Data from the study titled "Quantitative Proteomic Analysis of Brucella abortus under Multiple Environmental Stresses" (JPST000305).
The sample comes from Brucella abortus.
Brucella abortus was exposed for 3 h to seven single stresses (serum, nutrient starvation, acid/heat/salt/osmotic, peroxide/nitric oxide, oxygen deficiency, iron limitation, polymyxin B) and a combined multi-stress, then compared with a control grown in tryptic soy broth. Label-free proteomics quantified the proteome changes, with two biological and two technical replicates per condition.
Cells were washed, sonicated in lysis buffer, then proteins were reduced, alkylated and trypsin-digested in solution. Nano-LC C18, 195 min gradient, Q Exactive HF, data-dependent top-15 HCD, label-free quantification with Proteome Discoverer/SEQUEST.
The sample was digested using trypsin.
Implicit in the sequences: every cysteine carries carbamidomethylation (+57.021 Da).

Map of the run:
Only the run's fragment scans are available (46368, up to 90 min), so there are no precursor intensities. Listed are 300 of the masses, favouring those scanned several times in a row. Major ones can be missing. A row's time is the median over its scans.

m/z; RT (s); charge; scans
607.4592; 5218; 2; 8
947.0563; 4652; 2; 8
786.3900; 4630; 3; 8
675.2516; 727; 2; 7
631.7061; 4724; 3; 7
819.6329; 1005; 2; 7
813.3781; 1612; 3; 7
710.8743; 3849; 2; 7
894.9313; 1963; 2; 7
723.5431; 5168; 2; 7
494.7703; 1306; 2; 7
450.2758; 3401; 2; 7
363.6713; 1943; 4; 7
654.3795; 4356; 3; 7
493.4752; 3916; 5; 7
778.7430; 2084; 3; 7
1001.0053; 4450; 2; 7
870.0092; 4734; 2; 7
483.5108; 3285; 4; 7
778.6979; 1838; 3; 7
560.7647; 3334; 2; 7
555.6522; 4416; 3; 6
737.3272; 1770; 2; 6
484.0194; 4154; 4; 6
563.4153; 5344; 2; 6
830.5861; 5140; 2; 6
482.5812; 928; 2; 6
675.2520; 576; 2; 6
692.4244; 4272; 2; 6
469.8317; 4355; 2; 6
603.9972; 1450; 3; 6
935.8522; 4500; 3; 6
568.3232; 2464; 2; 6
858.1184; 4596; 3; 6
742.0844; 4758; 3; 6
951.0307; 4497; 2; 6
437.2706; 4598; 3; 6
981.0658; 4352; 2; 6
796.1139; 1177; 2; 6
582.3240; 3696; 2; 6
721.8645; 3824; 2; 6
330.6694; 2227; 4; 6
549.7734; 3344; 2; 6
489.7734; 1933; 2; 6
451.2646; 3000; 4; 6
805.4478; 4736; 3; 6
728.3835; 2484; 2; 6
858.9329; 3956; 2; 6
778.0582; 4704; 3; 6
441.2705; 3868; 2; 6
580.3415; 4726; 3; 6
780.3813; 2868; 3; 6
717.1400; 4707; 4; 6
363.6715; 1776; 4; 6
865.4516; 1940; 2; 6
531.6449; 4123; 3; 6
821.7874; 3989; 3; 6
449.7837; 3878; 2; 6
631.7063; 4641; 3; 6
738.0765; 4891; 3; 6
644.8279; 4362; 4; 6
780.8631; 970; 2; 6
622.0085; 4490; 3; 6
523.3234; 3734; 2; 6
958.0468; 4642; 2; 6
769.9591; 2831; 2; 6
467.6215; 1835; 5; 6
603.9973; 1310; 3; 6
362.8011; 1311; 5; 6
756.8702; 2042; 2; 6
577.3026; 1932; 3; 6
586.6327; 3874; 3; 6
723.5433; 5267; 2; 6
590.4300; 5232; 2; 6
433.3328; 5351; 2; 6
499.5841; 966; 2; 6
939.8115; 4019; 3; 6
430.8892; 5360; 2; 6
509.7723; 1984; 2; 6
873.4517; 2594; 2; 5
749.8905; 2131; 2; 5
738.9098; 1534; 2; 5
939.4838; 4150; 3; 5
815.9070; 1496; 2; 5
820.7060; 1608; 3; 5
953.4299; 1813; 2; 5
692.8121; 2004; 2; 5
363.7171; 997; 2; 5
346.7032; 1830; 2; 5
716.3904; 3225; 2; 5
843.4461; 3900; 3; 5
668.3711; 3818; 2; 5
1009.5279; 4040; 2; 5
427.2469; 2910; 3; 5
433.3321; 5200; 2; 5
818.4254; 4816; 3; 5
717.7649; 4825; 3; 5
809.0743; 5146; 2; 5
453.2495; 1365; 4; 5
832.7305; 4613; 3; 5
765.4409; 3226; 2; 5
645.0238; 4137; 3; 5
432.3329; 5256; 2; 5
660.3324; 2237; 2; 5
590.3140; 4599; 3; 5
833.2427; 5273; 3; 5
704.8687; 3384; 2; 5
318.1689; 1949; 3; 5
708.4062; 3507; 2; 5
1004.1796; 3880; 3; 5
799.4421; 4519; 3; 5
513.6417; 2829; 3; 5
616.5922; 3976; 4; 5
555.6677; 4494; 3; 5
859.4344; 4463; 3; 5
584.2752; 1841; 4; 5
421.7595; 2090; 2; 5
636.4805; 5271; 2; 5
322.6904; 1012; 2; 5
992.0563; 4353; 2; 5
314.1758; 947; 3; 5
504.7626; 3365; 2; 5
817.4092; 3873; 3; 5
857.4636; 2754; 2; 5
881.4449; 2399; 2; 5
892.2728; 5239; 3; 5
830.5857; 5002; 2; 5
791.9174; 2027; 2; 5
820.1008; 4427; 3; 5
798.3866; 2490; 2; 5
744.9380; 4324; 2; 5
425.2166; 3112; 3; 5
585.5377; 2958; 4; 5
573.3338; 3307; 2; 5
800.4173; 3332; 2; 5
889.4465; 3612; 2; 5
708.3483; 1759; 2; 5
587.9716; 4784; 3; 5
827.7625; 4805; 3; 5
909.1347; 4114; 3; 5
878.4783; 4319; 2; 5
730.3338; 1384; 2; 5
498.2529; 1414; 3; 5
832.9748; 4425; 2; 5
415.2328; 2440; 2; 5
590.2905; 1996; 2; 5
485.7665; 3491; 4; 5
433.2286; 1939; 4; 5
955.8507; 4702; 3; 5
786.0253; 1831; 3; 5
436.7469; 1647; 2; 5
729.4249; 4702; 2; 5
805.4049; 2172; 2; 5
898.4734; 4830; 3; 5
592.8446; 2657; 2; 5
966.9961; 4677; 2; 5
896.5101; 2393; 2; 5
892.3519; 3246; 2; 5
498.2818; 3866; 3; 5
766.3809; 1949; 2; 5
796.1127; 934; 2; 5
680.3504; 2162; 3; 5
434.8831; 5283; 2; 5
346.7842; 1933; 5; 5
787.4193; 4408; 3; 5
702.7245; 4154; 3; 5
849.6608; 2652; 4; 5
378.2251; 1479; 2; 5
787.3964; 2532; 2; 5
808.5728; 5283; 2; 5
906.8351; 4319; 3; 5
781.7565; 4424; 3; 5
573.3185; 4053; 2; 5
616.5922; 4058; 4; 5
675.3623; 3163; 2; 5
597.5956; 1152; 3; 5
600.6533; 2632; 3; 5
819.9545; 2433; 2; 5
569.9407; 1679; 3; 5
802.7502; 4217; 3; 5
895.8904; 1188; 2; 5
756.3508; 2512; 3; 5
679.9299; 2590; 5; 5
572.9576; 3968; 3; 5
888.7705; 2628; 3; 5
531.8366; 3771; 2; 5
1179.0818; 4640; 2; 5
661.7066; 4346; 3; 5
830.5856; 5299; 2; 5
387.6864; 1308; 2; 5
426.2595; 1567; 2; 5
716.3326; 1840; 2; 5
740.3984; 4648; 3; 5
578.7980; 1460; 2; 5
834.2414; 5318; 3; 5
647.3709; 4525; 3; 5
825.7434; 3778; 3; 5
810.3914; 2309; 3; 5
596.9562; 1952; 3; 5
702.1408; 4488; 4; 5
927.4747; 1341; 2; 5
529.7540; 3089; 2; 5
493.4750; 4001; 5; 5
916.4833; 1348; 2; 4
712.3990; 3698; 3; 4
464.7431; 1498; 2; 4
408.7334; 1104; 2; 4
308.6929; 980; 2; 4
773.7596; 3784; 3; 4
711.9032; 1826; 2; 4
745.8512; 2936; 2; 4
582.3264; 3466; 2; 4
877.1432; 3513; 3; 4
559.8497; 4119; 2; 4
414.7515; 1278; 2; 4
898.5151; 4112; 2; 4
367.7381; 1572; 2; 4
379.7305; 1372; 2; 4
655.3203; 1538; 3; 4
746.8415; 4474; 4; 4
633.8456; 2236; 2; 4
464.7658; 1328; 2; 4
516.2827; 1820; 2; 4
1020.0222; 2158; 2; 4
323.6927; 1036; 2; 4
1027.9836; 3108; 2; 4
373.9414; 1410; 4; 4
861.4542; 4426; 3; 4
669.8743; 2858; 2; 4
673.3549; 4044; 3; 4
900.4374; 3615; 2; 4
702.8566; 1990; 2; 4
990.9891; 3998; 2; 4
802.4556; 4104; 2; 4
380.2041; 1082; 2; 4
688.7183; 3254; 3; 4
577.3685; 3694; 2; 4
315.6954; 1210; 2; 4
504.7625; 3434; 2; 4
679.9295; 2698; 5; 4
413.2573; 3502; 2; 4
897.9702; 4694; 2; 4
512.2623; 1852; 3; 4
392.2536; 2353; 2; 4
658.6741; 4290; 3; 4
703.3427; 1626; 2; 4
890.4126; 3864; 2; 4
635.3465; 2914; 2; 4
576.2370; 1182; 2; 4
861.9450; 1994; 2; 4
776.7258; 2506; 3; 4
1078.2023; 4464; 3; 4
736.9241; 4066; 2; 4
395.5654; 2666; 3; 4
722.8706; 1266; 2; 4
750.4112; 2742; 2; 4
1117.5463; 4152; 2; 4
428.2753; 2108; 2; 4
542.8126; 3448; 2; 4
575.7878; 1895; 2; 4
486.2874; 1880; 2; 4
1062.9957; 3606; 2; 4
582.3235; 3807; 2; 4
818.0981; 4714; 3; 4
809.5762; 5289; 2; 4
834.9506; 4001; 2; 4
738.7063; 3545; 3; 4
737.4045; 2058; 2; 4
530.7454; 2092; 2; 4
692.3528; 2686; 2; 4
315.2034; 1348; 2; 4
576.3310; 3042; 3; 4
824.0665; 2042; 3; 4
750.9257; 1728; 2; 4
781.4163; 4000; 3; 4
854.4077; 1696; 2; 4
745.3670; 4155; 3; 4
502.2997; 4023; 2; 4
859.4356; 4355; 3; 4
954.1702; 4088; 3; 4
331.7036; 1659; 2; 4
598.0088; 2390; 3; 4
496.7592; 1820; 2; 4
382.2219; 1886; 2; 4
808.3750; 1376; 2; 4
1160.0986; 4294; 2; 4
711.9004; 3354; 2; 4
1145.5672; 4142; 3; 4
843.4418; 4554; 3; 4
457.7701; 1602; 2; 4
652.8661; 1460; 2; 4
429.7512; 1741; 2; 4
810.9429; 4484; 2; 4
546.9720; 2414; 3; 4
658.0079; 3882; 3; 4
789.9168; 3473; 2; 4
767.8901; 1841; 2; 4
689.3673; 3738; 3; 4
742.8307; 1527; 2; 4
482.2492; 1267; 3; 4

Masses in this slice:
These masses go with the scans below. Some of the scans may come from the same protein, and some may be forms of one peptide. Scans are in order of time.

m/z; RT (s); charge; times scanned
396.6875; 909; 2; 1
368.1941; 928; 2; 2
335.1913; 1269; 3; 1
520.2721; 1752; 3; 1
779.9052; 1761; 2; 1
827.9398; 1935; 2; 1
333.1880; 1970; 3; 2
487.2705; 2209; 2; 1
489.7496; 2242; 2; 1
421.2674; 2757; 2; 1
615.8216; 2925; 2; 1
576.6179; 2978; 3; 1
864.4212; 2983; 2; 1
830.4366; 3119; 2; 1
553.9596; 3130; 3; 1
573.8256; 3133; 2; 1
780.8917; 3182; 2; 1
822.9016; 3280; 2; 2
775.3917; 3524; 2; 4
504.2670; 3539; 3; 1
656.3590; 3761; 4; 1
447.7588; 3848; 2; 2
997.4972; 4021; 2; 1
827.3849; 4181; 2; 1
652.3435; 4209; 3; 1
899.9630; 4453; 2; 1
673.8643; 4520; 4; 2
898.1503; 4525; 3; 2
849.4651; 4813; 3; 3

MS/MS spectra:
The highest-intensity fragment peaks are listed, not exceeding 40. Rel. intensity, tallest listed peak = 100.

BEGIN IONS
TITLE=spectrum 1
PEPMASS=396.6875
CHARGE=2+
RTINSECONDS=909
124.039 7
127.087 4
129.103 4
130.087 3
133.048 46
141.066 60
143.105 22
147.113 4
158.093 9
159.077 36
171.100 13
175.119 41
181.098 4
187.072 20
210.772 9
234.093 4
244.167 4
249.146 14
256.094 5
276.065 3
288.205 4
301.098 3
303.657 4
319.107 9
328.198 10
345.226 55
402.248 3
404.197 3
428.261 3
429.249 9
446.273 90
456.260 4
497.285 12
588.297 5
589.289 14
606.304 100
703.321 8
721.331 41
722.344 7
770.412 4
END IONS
Identified fragments: 606.304 y5; 446.273 y4; 345.226 y3; 721.331 y6; 175.119 y1; 159.077 a2; 187.072 b2; 328.198 y3-NH3; 158.093 y1-NH3; 319.107 a3; 429.249 y4-NH3; 703.321 y6-H2O; 588.297 y5-H2O; 288.205 y2; 303.657 y5^2+; 276.065 int. DC; 428.261 y4-H2O
Best candidate: ADCTGIR (confidence 99%)

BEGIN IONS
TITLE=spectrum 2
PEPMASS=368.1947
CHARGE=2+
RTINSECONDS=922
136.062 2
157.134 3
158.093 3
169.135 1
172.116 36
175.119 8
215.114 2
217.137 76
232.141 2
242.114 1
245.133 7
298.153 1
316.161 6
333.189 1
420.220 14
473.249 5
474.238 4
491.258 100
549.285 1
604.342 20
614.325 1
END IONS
Identified fragments: 491.258 y5; 217.137 a2; 604.342 y6; 420.220 y4; 175.119 y1; 245.133 b2; 316.161 y3-NH3; 473.249 y5-H2O; 158.093 y1-NH3; 215.114 y2-NH3; 232.141 y2; 333.189 y3
Best candidate: MIASTGR (confidence 99%)

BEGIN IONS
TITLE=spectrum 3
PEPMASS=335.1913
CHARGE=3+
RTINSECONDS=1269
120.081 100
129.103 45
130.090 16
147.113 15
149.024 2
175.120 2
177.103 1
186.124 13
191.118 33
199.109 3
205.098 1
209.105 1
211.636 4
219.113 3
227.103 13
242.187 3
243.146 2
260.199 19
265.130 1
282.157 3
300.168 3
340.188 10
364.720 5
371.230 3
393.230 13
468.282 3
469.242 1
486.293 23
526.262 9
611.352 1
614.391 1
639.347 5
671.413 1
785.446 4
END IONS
Identified fragments: 120.081 imm(F); 129.103 y1-H2O; 191.118 a2; 486.293 y4; 260.199 y2; 147.113 y1; 186.124 int. GK; 227.103 int. PE; 393.230 y8^2+; 340.188 int. PEL; 364.720 y7^2+; 785.446 y8; 219.113 b2; 242.187 y2-H2O; 300.168 int. GGGK; 199.109 int. PE-CO; 468.282 y4-H2O; 371.230 y3-H2O; 243.146 int. GGK; 205.098 int. FG; 671.413 y6; 614.391 y5; 177.103 int. FG-CO
Best candidate: AFGGGKPELK (confidence 99%)

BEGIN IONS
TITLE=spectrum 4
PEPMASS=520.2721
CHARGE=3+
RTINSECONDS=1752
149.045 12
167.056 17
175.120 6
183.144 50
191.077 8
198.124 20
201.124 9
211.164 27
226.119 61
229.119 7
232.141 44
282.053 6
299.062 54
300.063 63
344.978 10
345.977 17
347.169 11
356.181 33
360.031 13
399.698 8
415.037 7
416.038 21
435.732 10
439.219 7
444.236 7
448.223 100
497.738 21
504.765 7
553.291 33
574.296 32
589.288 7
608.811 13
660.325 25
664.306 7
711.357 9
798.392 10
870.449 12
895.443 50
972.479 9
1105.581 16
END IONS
Identified fragments: 448.223 y9^2+; 226.119 int. PQ; 895.443 y9; 232.141 y2; 356.181 y7^2+; 553.291 y11^2+; 574.296 y6; 198.124 int. PQ-CO; 1105.581 y11; 608.811 y12-NH3^2+; 347.169 y3; 798.392 y8; 711.357 y7; 201.124 a2; 399.698 y8^2+; 444.236 y13^3+; 229.119 b2; 504.765 y10^2+; 439.219 y9-H2O^2+; 175.120 y1
Best candidate: IDPQPLPSHGAVN(deam)GR (confidence 99%)

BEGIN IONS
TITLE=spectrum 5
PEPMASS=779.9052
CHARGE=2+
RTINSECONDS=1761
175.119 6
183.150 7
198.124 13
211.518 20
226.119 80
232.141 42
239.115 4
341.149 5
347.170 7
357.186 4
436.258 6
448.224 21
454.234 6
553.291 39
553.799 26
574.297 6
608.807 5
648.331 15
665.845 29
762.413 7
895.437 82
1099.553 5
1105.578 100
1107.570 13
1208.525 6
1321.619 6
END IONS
Same neutral mass as scan 4, at another charge and at about the same time. The peaks in common include that scan's y1, y2, y3, y6, y9, y9^2+, y11 and y11^2+.
Identified fragments: 1105.578 y11; 895.437 y9; 226.119 int. PQ; 232.141 y2; 553.291 y11^2+; 665.845 y13^2+; 448.224 y9^2+; 198.124 int. PQ-CO; 347.170 y3; 436.258 int. PQPL; 175.119 y1; 454.234 b4; 574.297 y6; 341.149 int. DPQ; 608.807 y12-NH3^2+
Best candidate: IDPQPLPSHGAVN(deam)GR (confidence 99%)

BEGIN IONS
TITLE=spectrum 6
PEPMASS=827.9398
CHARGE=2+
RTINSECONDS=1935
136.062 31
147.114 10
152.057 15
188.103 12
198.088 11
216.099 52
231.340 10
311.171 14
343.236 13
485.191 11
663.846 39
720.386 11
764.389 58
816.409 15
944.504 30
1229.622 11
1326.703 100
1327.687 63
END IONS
Identified fragments: 1326.703 y13; 216.099 b2; 663.846 y13^2+; 944.504 y9; 816.409 y8; 311.171 b3-H2O; 343.236 y3; 188.103 a2; 1229.622 y12; 198.088 b2-H2O; 720.386 y14^2+; 147.114 y1
Best candidate: NTLPDAVKGEGETPVK (confidence 90%)

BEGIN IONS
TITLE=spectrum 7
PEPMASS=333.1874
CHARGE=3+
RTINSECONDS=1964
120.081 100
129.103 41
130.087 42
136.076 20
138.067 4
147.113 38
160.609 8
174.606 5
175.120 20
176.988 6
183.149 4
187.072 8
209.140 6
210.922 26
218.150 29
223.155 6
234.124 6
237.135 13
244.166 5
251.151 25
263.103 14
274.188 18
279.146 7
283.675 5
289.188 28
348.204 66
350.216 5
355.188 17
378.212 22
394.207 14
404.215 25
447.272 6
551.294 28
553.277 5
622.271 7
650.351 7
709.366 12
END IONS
Identified fragments: 120.081 imm(F); 348.204 b3; 130.087 y1-NH3; 129.103 y1-H2O; 147.113 y1; 218.150 y2; 289.188 y3; 251.151 int. LH; 404.215 y4; 355.188 b6^2+; 394.207 y7^2+; 263.103 int. FD; 237.135 int. HV; 709.366 b6; 187.072 int. DA; 650.351 y6; 209.140 int. HV-CO; 223.155 int. LH-CO; 447.272 b4; 174.606 b3^2+; 183.149 a2
Best candidate: PLHVFDAAK (confidence 99%)

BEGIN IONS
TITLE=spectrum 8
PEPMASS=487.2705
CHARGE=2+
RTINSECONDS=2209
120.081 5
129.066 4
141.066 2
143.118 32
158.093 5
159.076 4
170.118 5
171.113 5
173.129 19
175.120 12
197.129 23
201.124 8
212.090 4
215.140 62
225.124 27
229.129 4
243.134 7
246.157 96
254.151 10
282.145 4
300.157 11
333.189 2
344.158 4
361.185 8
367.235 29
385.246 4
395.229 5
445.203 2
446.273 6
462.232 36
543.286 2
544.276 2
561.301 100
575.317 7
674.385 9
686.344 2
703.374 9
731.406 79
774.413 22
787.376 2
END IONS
Identified fragments: 561.301 y5; 246.157 y2; 731.406 y7; 215.140 a2; 462.232 y4; 143.118 int. LG-CO; 225.124 b2-H2O; 175.120 y1; 300.157 b3; 674.385 y6; 361.185 y3; 243.134 b2; 395.229 b4-H2O; 171.113 int. LG; 158.093 y1-NH3; 344.158 y3-NH3; 229.129 y2-NH3; 282.145 b3-H2O; 544.276 y5-NH3; 543.286 y5-H2O; 445.203 y4-NH3
Best candidate: ELGIVTDAR (confidence 99%)
Further peaks fit a co-eluting peptide: SLAQEIASR [z=2] - 201.124 b2; 333.189 y3; 446.273 y4; 575.317 y5; 703.374 y6; 774.413 y7

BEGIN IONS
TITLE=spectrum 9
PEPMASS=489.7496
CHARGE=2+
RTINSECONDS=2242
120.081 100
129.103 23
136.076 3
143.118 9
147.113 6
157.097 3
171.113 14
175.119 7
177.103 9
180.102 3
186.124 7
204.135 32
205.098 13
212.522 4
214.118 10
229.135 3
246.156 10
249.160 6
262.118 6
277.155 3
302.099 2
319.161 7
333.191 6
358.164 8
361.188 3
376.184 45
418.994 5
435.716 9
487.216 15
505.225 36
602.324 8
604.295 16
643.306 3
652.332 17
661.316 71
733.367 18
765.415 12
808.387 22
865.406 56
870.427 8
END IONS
Identified fragments: 120.081 imm(F); 661.316 y7; 865.406 y9; 376.184 y4; 505.225 y5; 204.135 y2; 129.103 y1-H2O; 808.387 y8; 604.295 y6; 487.216 y5-H2O; 171.113 b2; 205.098 int. GF; 143.118 a2; 177.103 int. GF-CO; 319.161 y3; 186.124 y2-H2O; 262.118 int. GFG; 147.113 y1; 361.188 int. GFGV; 157.097 int. GV; 643.306 y7-H2O; 302.099 int. EGD
Best candidate: LGFGVEGDGK (confidence 99%)

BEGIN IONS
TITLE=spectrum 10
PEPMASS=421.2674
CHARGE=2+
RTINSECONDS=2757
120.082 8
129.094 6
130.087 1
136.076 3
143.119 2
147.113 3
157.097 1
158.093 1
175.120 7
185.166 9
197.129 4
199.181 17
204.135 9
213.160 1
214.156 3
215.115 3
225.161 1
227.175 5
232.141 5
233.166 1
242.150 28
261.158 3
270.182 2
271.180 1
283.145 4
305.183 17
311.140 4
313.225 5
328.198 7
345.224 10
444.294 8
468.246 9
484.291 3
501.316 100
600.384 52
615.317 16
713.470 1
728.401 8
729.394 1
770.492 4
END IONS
Identified fragments: 501.316 y5; 600.384 y6; 242.150 b3; 345.224 y3; 185.166 int. LV-CO; 444.294 y4; 175.120 y1; 328.198 y3-NH3; 232.141 y2; 770.492 y8; 214.156 a3; 215.115 y2-NH3; 484.291 y5-NH3; 270.182 int. GLV; 713.470 y7; 213.160 int. LV; 157.097 int. VG; 158.093 y1-NH3
Best candidate: AGLVGVLGR (confidence 99%)

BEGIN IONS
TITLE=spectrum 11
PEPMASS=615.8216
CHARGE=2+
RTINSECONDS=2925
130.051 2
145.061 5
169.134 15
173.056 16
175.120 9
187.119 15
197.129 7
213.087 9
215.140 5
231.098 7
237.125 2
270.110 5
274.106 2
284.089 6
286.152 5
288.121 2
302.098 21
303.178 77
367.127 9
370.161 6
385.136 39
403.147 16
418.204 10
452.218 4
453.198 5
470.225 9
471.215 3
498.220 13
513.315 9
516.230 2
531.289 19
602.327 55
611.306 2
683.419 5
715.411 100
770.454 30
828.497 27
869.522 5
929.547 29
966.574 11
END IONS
Identified fragments: 715.411 y6; 303.178 y2; 602.327 y5; 385.136 b4-H2O; 929.547 y8; 828.497 y7; 302.098 b3; 531.289 y4; 403.147 b4; 173.056 b2; 498.220 b5-H2O; 418.204 y3; 213.087 int. ET-H2O; 175.120 y1; 197.129 int. TI-H2O; 231.098 int. ET; 284.089 b3-H2O; 270.110 int. GET-H2O; 145.061 a2; 215.140 int. TI; 286.152 y2-NH3; 288.121 int. GET; 516.230 b5; 274.106 a3; 611.306 b6-H2O
Best candidate: DGETILALDQR (confidence 99%)
Further peaks fit a co-eluting peptide: YTPVSGIPQLR [z=2] - 513.315 y4; 683.419 y6; 770.454 y7; 869.522 y8; 966.574 y9

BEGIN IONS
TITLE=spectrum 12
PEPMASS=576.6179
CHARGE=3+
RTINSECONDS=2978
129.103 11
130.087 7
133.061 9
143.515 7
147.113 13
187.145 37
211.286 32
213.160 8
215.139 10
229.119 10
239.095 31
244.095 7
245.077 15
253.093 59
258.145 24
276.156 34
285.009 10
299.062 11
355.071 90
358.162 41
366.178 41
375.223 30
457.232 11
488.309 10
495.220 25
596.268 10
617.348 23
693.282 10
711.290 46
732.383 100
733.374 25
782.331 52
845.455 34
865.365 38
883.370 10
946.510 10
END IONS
Identified fragments: 732.383 y6; 253.093 b2; 782.331 b7; 711.290 b6; 358.162 int. LDE; 366.178 b3; 865.365 b8-H2O; 187.145 int. TL-CO; 276.156 y2; 845.455 y7; 375.223 y3; 495.220 b4; 258.145 y2-H2O; 617.348 y5; 245.077 int. DE; 147.113 y1; 129.103 y1-H2O; 457.232 int. DEIV; 215.139 int. TL; 488.309 y4; 596.268 b5; 883.370 b8; 946.510 y8; 229.119 int. LD; 693.282 b6-H2O; 213.160 int. IV; 130.087 y1-NH3
Best candidate: DHLETDATLDEIVEK (confidence 99%)

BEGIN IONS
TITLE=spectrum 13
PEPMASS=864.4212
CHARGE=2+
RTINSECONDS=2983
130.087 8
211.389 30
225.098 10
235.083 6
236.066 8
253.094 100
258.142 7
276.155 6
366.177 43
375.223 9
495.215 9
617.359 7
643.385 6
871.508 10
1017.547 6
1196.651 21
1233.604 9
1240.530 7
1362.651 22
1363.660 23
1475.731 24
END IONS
The same neutral mass as scan 12, at another charge and at about the same time. The peaks in common include scan 12's b2, b3, b4, y2, y3 and y5.
Identified fragments: 253.094 b2; 366.177 b3; 1475.731 y13; 1363.660 y12 M+1; 1362.651 y12; 225.098 a2; 375.223 y3; 1233.604 y11; 495.215 b4; 130.087 y1-NH3; 258.142 y2-H2O; 1240.530 b11; 617.359 y5; 1017.547 y9; 235.083 b2-H2O; 276.155 y2
Best candidate: DHLETDATLDEIVEK (confidence 99%)

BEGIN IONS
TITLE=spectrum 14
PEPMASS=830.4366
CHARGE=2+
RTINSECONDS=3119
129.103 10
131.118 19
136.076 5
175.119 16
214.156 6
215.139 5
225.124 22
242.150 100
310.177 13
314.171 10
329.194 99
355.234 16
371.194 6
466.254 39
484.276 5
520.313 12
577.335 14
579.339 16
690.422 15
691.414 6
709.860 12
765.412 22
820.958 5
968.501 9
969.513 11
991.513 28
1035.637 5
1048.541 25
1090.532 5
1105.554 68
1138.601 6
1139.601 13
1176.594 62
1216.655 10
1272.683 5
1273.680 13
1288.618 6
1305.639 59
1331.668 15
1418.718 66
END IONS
Identified fragments: 242.150 b2; 329.194 y3; 1105.554 y10; 1418.718 y13; 1176.594 y11; 1305.639 y12; 466.254 y4; 991.513 y8; 1048.541 y9; 765.412 y6; 225.124 b2-NH3; 355.234 b3; 175.119 y1; 579.339 y5; 1331.668 b12; 709.860 y13^2+; 314.171 int. IEA; 214.156 a2; 371.194 int. QIE; 1288.618 y12-NH3; 484.276 b4
Best candidate: IQIEAGGPEWLHPGR (confidence 99%)
Further peaks fit a co-eluting peptide: KGTVGPDVVDIGPLYK [z=2] - 310.177 y2; 520.313 y4; 577.335 y5; 690.422 y6; 968.501 b10; 1272.683 y12

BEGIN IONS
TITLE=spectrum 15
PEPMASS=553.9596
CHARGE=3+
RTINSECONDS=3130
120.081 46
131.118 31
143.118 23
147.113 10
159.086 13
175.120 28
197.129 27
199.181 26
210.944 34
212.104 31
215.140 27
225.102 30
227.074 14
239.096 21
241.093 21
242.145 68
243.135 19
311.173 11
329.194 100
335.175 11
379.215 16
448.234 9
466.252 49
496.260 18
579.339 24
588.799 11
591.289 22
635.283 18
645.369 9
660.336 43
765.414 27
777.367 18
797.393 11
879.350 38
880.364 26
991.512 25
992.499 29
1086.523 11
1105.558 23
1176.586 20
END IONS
Same neutral mass as scan 14, at another charge and at about the same time. Shared peaks include that scan's y1, y3, y4, y5, y6, y8, y10 and y11.
Identified fragments: 329.194 y3; 466.252 y4; 212.104 int. GGP; 175.120 y1; 765.414 y6; 991.512 y8; 579.339 y5; 1105.558 y10; 1176.586 y11; 496.260 y8^2+; 588.799 y11^2+
Best candidate: IQIEAGGPEWLHPGR (confidence 99%)

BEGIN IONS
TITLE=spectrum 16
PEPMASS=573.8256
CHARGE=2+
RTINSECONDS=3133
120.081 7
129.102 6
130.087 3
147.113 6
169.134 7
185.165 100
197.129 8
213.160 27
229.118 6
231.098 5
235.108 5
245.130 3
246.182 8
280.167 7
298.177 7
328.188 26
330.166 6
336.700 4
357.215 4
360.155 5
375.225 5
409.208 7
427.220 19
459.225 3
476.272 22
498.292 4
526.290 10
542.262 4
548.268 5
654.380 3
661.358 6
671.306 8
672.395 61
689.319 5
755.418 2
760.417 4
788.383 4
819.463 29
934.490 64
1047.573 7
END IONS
Identified fragments: 185.165 a2; 934.490 y8; 672.395 y6; 819.463 y7; 213.160 b2; 328.188 b3; 476.272 y4; 427.220 int. PVTE; 526.290 int. PVTEV; 246.182 y2; 197.129 int. PV; 120.081 imm(F); 280.167 int. PVT-H2O; 1047.573 y9; 298.177 int. PVT; 169.134 int. PV-CO; 147.113 y1; 229.118 int. ID; 129.102 y1-H2O; 330.166 int. VTE; 360.155 int. DFP; 231.098 int. TE; 375.225 y3; 336.700 y6^2+; 357.215 y3-H2O; 654.380 y6-H2O; 459.225 int. DFPV; 245.130 int. FP; 130.087 y1-NH3
Best candidate: VIDFPVTEVK (confidence 99%)

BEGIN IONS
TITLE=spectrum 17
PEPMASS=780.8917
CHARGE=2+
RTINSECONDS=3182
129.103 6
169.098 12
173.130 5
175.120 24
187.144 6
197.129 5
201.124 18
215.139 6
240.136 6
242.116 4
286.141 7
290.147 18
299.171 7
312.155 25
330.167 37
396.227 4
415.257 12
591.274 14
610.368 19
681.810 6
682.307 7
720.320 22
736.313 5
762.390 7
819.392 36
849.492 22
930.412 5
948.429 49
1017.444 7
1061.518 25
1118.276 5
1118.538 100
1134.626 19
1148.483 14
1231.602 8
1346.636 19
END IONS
Identified fragments: 1118.538 y10; 948.429 y8; 330.167 b3; 819.392 y7; 312.155 b3-H2O; 1061.518 y9; 175.120 y1; 720.320 y6; 1346.636 y12; 290.147 y2; 591.274 y5; 1231.602 y11; 286.141 int. DIG; 215.139 b2; 187.144 a2; 930.412 y8-H2O; 197.129 b2-H2O
Best candidate: LTDIGLEVESVDDR (confidence 99%)

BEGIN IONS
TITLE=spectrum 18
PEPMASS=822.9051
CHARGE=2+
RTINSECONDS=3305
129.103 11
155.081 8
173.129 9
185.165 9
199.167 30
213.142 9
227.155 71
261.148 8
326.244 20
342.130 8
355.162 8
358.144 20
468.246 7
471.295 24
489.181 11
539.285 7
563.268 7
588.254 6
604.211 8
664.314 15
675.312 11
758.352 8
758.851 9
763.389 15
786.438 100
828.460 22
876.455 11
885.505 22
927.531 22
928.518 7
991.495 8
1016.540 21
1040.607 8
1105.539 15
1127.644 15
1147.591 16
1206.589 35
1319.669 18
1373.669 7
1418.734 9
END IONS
Identified fragments: 786.438 y8; 885.505 y9; 1016.540 y10; 358.144 int. PEM; 1147.591 y11; 489.181 int. PEMM; 129.103 a2; 355.162 int. PGAE; 342.130 int. DPE; 468.246 int. PGAEI; 539.285 int. PGAEIA; 1373.669 y13; 588.254 int. PEMMV
Best candidate: GVDPEMMVPGAEIATK (confidence 90%)
Further peaks fit a co-eluting peptide: ILVITNDIVTTEDAK [z=2] - 326.244 b3; 563.268 y5; 664.314 y6; 763.389 y7; 991.495 y9; 1105.539 y10; 1206.589 y11; 1319.669 y12; 1418.734 y13

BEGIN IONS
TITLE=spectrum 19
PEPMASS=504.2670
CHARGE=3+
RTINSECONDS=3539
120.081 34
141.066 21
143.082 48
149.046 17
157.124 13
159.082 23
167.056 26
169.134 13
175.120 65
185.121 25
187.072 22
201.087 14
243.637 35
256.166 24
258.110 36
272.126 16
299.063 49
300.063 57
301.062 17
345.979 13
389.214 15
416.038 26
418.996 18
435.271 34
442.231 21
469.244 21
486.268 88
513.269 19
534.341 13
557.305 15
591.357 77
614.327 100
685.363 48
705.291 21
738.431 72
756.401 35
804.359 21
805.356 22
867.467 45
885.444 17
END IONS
Identified fragments: 614.327 y6; 486.268 y4; 175.120 y1; 143.082 int. AA; 685.363 y7; 258.110 b3; 756.401 y8; 243.637 y4^2+; 256.166 int. ALA; 187.072 b2; 469.244 y4-NH3; 442.231 b5; 513.269 b6; 885.444 y9; 272.126 int. EAA; 557.305 y5; 389.214 y3; 201.087 int. EA
Best candidate: ADALAALEAAGAPVDR (confidence 99%)

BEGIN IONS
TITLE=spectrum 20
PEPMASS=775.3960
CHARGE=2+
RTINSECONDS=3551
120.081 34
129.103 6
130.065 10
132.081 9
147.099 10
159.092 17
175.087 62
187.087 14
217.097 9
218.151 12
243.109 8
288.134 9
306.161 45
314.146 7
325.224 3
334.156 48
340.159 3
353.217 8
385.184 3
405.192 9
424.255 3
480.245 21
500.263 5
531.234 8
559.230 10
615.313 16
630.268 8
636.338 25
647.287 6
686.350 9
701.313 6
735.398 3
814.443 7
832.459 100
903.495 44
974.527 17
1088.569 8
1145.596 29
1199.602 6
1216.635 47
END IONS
Identified fragments: 832.459 y8; 334.156 b2; 1216.635 y13; 306.161 a2; 903.495 y9; 120.081 imm(F); 1145.596 y12; 636.338 y6; 480.245 y4; 159.092 imm(W); 974.527 y10; 615.313 int. PVGVFD; 218.151 y2; 559.230 b5-NH3; 405.192 b3; 243.109 int. AGN; 1088.569 y11; 353.217 int. PVGV; 630.268 b6-NH3; 314.146 int. AGNA; 814.443 y8-H2O; 129.103 y1-H2O; 701.313 b7-NH3; 1199.602 b12-H2O; 647.287 b6; 735.398 y7
Best candidate: FWAGNAAPVGVFDAK (confidence 99%)

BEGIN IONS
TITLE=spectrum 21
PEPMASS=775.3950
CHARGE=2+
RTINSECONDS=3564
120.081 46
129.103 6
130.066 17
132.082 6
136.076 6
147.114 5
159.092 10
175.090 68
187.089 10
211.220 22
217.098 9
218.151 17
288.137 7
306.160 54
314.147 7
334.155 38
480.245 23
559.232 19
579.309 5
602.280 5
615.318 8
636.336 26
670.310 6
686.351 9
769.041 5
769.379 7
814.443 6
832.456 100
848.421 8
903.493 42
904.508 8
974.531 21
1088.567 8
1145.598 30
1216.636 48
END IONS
The same precursor as scan 20 and at about the same time. The peaks in common include that scan's y4, y6, y8, y9, y10, y11, y12 and y13.
Identified fragments: 832.456 y8; 306.160 a2; 1216.636 y13; 120.081 imm(F); 903.493 y9; 334.155 b2; 1145.598 y12; 636.336 y6; 480.245 y4; 974.531 y10; 559.232 b5-NH3; 218.151 y2; 159.092 imm(W); 615.318 int. PVGVFD; 1088.567 y11; 314.147 int. AGNA; 129.103 y1-H2O; 814.443 y8-H2O; 579.309 y5; 147.114 y1
Best candidate: FWAGNAAPVGVFDAK (confidence 99%)

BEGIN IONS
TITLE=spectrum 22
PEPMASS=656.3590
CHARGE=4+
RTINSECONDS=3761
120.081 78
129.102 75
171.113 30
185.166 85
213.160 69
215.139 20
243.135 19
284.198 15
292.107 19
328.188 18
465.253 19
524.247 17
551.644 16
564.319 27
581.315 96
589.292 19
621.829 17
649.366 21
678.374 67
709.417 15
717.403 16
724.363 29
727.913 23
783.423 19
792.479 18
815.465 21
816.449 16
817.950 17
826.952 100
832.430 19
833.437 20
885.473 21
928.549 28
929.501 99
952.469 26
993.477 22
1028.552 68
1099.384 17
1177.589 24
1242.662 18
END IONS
Identified fragments: 826.952 y15^2+; 929.501 y8; 581.315 y5; 185.166 a2; 213.160 b2; 1028.552 y9; 678.374 y12^2+; 564.319 y10^2+; 727.913 y13^2+; 215.139 int. LE-CO; 243.135 int. LE; 465.253 y8^2+; 328.188 int. VLD; 1242.662 y11; 817.950 y15-H2O^2+; 621.829 y11^2+; 551.644 y15^3+; 709.417 y6
Best candidate: LVLELCGGQPTVLDVVGYKPHTAR (confidence 90%)

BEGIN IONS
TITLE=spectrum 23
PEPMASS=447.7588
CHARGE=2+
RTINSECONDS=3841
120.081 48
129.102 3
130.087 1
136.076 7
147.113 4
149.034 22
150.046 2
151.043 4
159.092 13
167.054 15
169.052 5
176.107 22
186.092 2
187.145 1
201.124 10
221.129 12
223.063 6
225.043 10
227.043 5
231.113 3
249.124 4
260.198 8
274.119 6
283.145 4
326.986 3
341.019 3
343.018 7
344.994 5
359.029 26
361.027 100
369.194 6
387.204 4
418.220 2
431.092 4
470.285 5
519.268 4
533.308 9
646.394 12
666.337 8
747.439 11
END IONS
Identified fragments: 120.081 imm(F); 159.092 imm(W); 221.129 a2; 646.394 y5; 747.439 y6; 533.308 y4; 260.198 y2; 369.194 int. LSW-H2O; 249.124 b2; 147.113 y1; 387.204 int. LSW; 129.102 y1-H2O; 231.113 b2-H2O; 130.087 y1-NH3
Best candidate: FTLSWLK (confidence 99%)

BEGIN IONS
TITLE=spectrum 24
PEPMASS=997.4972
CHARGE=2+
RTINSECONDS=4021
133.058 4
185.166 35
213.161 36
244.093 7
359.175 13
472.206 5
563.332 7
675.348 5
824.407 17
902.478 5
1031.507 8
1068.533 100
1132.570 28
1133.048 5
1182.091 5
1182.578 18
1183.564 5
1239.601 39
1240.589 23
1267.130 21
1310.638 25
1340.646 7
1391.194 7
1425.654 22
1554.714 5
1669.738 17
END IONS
Identified fragments: 1068.533 y9; 1239.601 y11; 213.161 b2; 185.166 a2; 1310.638 y12; 1425.654 y13; 1182.578 y10; 824.407 y7; 359.175 int. NPF; 244.093 int. DQ; 563.332 y5; 472.206 int. LDQD
Best candidate: VILDQDAGNPFCTGFALR (confidence 90%)

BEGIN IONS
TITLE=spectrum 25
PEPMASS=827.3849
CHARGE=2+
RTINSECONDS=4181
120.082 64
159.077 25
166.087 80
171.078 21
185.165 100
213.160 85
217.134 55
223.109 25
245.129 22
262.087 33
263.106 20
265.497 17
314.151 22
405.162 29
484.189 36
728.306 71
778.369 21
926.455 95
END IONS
Relative to scan 24, the neutral mass is about 340.22 Da lighter. Shared peaks include that scan's b2. Moved by the same mass: that scan's y5 to 223.109 (y2 here), y7 to 484.189 (y4 here), y9 to 728.306 (y6 here).
Identified fragments: 185.165 a2; 926.455 b9; 213.160 b2; 166.087 y1; 728.306 y6; 120.082 imm(F); 217.134 int. PF-CO; 484.189 y4; 262.087 int. CT; 405.162 int. PFC; 159.077 int. TG; 223.109 y2; 245.129 int. PF
Best candidate: VILDQDAGNPFCTGF (confidence 90%)

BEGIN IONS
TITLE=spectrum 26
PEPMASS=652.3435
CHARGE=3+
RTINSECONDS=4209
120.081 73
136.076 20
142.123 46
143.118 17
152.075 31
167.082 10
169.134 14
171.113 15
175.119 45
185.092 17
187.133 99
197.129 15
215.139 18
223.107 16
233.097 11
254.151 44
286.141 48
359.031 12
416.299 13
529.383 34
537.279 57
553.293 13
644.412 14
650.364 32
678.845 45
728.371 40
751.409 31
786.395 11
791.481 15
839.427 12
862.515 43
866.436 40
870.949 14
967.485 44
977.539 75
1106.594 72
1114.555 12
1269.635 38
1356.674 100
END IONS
Identified fragments: 1356.674 y11; 977.539 y8; 120.081 imm(F); 1106.594 y9; 286.141 int. GLD; 678.845 y11^2+; 175.119 y1; 254.151 b3-H2O; 862.515 y7; 728.371 y12^2+; 1269.635 y10; 529.383 y4; 136.076 imm(Y); 215.139 b2; 143.118 int. GL-CO; 197.129 b2-H2O; 171.113 int. GL; 791.481 y6; 644.412 y5; 870.949 y15^2+; 416.299 y3
Best candidate: LTGLDVSYEDAFDILKR (confidence 99%)

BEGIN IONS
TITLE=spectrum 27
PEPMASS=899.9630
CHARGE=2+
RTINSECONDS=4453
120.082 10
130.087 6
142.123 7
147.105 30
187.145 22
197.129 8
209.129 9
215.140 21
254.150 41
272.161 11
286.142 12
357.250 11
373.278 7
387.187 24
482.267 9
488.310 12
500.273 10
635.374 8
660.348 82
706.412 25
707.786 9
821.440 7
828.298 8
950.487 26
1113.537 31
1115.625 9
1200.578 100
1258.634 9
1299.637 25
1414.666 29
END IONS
Relative to scan 26, the neutral mass is about 156.10 Da lighter. Shared peaks include that scan's b2. Moved by the same mass: that scan's y4 to 373.278 (y3 here), y5 to 488.310 (y4 here), y6 to 635.374 (y5 here), y7 to 706.412 (y6 here), y8 to 821.440 (y7 here).
Identified fragments: 1200.578 y10; 254.150 b3-H2O; 1113.537 y9; 1414.666 y12; 950.487 y8; 706.412 y6; 1299.637 y11; 387.187 int. TGLD; 187.145 a2; 215.140 b2; 488.310 y4; 286.142 int. GLD; 272.161 b3; 120.082 imm(F); 500.273 b5; 482.267 b5-H2O; 635.374 y5; 197.129 b2-H2O; 821.440 y7; 373.278 y3; 130.087 y1-NH3
Best candidate: LTGLDVSYEDAFDILK (confidence 99%)

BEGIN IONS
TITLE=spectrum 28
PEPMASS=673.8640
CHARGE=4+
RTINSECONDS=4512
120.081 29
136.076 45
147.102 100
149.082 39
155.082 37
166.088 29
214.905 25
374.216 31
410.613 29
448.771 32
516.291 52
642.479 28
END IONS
Identified fragments: 516.291 y5; 448.771 y9^2+; 374.216 y3
Best candidate: LANPIAADMSDMRPSLLPGLLAAAQR (confidence 60%) / something unlisted (confidence 40%)

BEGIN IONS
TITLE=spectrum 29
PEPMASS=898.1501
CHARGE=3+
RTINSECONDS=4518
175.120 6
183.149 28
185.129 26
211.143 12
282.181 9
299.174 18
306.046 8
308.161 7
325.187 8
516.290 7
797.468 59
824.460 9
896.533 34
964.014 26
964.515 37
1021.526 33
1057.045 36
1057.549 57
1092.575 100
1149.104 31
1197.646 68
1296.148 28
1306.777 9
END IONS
Identified fragments: 1092.575 y21^2+; 1197.646 y23^2+; 797.468 y15^2+; 1057.549 y20^2+ M+1; 964.515 y18^2+ M+1; 1057.045 y20^2+; 896.533 y9; 1021.526 y19^2+; 1149.104 y22^2+; 183.149 int. PI-CO; 964.014 y18^2+; 185.129 b2; 299.174 b3; 211.143 int. PI; 1306.777 y13; 282.181 int. PIA; 325.187 int. NPI; 516.290 y5; 175.120 y1
Best candidate: LANPIAADMSDMRPSLLPGLLAAAQR (confidence 90%)

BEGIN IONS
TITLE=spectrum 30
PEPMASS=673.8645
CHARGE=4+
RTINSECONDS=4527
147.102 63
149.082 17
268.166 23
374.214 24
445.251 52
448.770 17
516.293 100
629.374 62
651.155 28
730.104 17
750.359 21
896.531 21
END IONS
Identified fragments: 516.293 y5; 629.374 y6; 445.251 y4; 374.214 y3; 268.166 int. LPG; 896.531 y9; 448.770 y9^2+
Best candidate: LANPIAADMSDMRPSLLPGLLAAAQR (confidence 60%) / something unlisted (confidence 40%)

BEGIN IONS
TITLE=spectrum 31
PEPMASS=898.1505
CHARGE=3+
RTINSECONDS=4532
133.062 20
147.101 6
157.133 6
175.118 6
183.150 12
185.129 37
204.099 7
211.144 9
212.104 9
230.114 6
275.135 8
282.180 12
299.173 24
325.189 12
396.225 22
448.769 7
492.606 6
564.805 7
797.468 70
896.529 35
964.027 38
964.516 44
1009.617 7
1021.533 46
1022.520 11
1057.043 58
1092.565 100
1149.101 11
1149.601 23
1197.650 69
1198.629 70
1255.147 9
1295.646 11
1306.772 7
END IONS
Same precursor as scan 29 and at about the same time. Recurring here: that scan's y13, y15^2+, y18^2+, y19^2+, y20^2+, y21^2+, y22^2+ and y23^2+.
Identified fragments: 1092.565 y21^2+; 797.468 y15^2+; 1197.650 y23^2+; 1057.043 y20^2+; 1021.533 y19^2+; 964.027 y18^2+; 185.129 b2; 896.529 y9; 299.173 b3; 1149.601 y22^2+ M+1; 396.225 b4; 325.189 int. NPI; 282.180 int. PIA; 183.150 int. PI-CO; 1149.101 y22^2+; 211.144 int. PI; 212.104 int. NP; 1306.772 y13; 1009.617 y10; 448.769 y9^2+; 175.118 y1; 157.133 a2
Best candidate: LANPIAADMSDMRPSLLPGLLAAAQR (confidence 90%)

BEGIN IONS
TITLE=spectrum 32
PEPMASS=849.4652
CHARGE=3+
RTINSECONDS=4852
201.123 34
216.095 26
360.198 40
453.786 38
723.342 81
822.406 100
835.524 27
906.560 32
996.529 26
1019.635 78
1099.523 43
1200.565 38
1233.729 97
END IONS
Identified fragments: 822.406 y7; 1233.729 b12; 723.342 y6; 1019.635 b10; 1099.523 y9; 360.198 y3; 453.786 b9^2+; 1200.565 y10; 201.123 int. VT; 906.560 b9; 835.524 b8
Best candidate: AIGLRPINALVDITNYVTFDQGR (confidence 90%)

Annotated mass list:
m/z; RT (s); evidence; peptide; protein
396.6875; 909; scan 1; ADCTGIR; pheT
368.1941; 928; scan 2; MIASTGR; pheT
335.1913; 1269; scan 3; AFGGGKPELK; pheT
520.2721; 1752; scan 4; IDPQPLPSHGAVN(deam)GR; pheT
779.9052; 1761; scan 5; IDPQPLPSHGAVN(deam)GR; pheT
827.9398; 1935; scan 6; NTLPDAVKGEGETPVK; pheT
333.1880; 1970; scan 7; PLHVFDAAK; pheT
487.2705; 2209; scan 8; ELGIVTDAR; pheT
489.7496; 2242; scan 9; LGFGVEGDGK; pheT
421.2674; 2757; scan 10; AGLVGVLGR; pheT
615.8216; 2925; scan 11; DGETILALDQR; pheT
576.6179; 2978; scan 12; DHLETDATLDEIVEK; pheT
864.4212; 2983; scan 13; DHLETDATLDEIVEK; pheT
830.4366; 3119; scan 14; IQIEAGGPEWLHPGR; pheT
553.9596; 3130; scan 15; IQIEAGGPEWLHPGR; pheT
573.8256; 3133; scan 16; VIDFPVTEVK; pheT
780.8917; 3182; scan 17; LTDIGLEVESVDDR; pheT
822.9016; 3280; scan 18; GVDPEMMVPGAEIATK; pheT
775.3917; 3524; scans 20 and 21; FWAGNAAPVGVFDAK; pheT
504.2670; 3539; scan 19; ADALAALEAAGAPVDR; pheT
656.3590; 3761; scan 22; LVLELCGGQPTVLDVVGYKPHTAR; pheT
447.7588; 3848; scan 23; FTLSWLK; pheT
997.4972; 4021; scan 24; VILDQDAGNPFCTGFALR; pheT
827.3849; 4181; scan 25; VILDQDAGNPFCTGF; pheT
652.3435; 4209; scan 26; LTGLDVSYEDAFDILKR; pheT
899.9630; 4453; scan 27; LTGLDVSYEDAFDILK; pheT
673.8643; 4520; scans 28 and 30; LANPIAADMSDMRPSLLPGLLAAAQR (uncertain); pheT, if the peptide is right
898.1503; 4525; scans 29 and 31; LANPIAADMSDMRPSLLPGLLAAAQR; pheT
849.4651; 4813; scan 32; AIGLRPINALVDITNYVTFDQGR; pheT

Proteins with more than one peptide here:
- Scans 1, 2, 3, 4, 5, 6, 7, 8, 9, 10, 11, 12, 13, 14, 15, 16, 17, 18, 19, 20, 21, 22, 23, 24, 25, 26, 27, 29, 31 and 32: 25 peptides of Phenylalanine--tRNA ligase beta subunit (pheT, Q57AD9). These scans cover residues 3-38, 85-93, 167-173, 189-222, 242-273, 285-295, 344-359, 365-414, 416-442, 474-488, 525-560 and 606-651 of its 804 residues. Scans 28 and 30 may belong here too.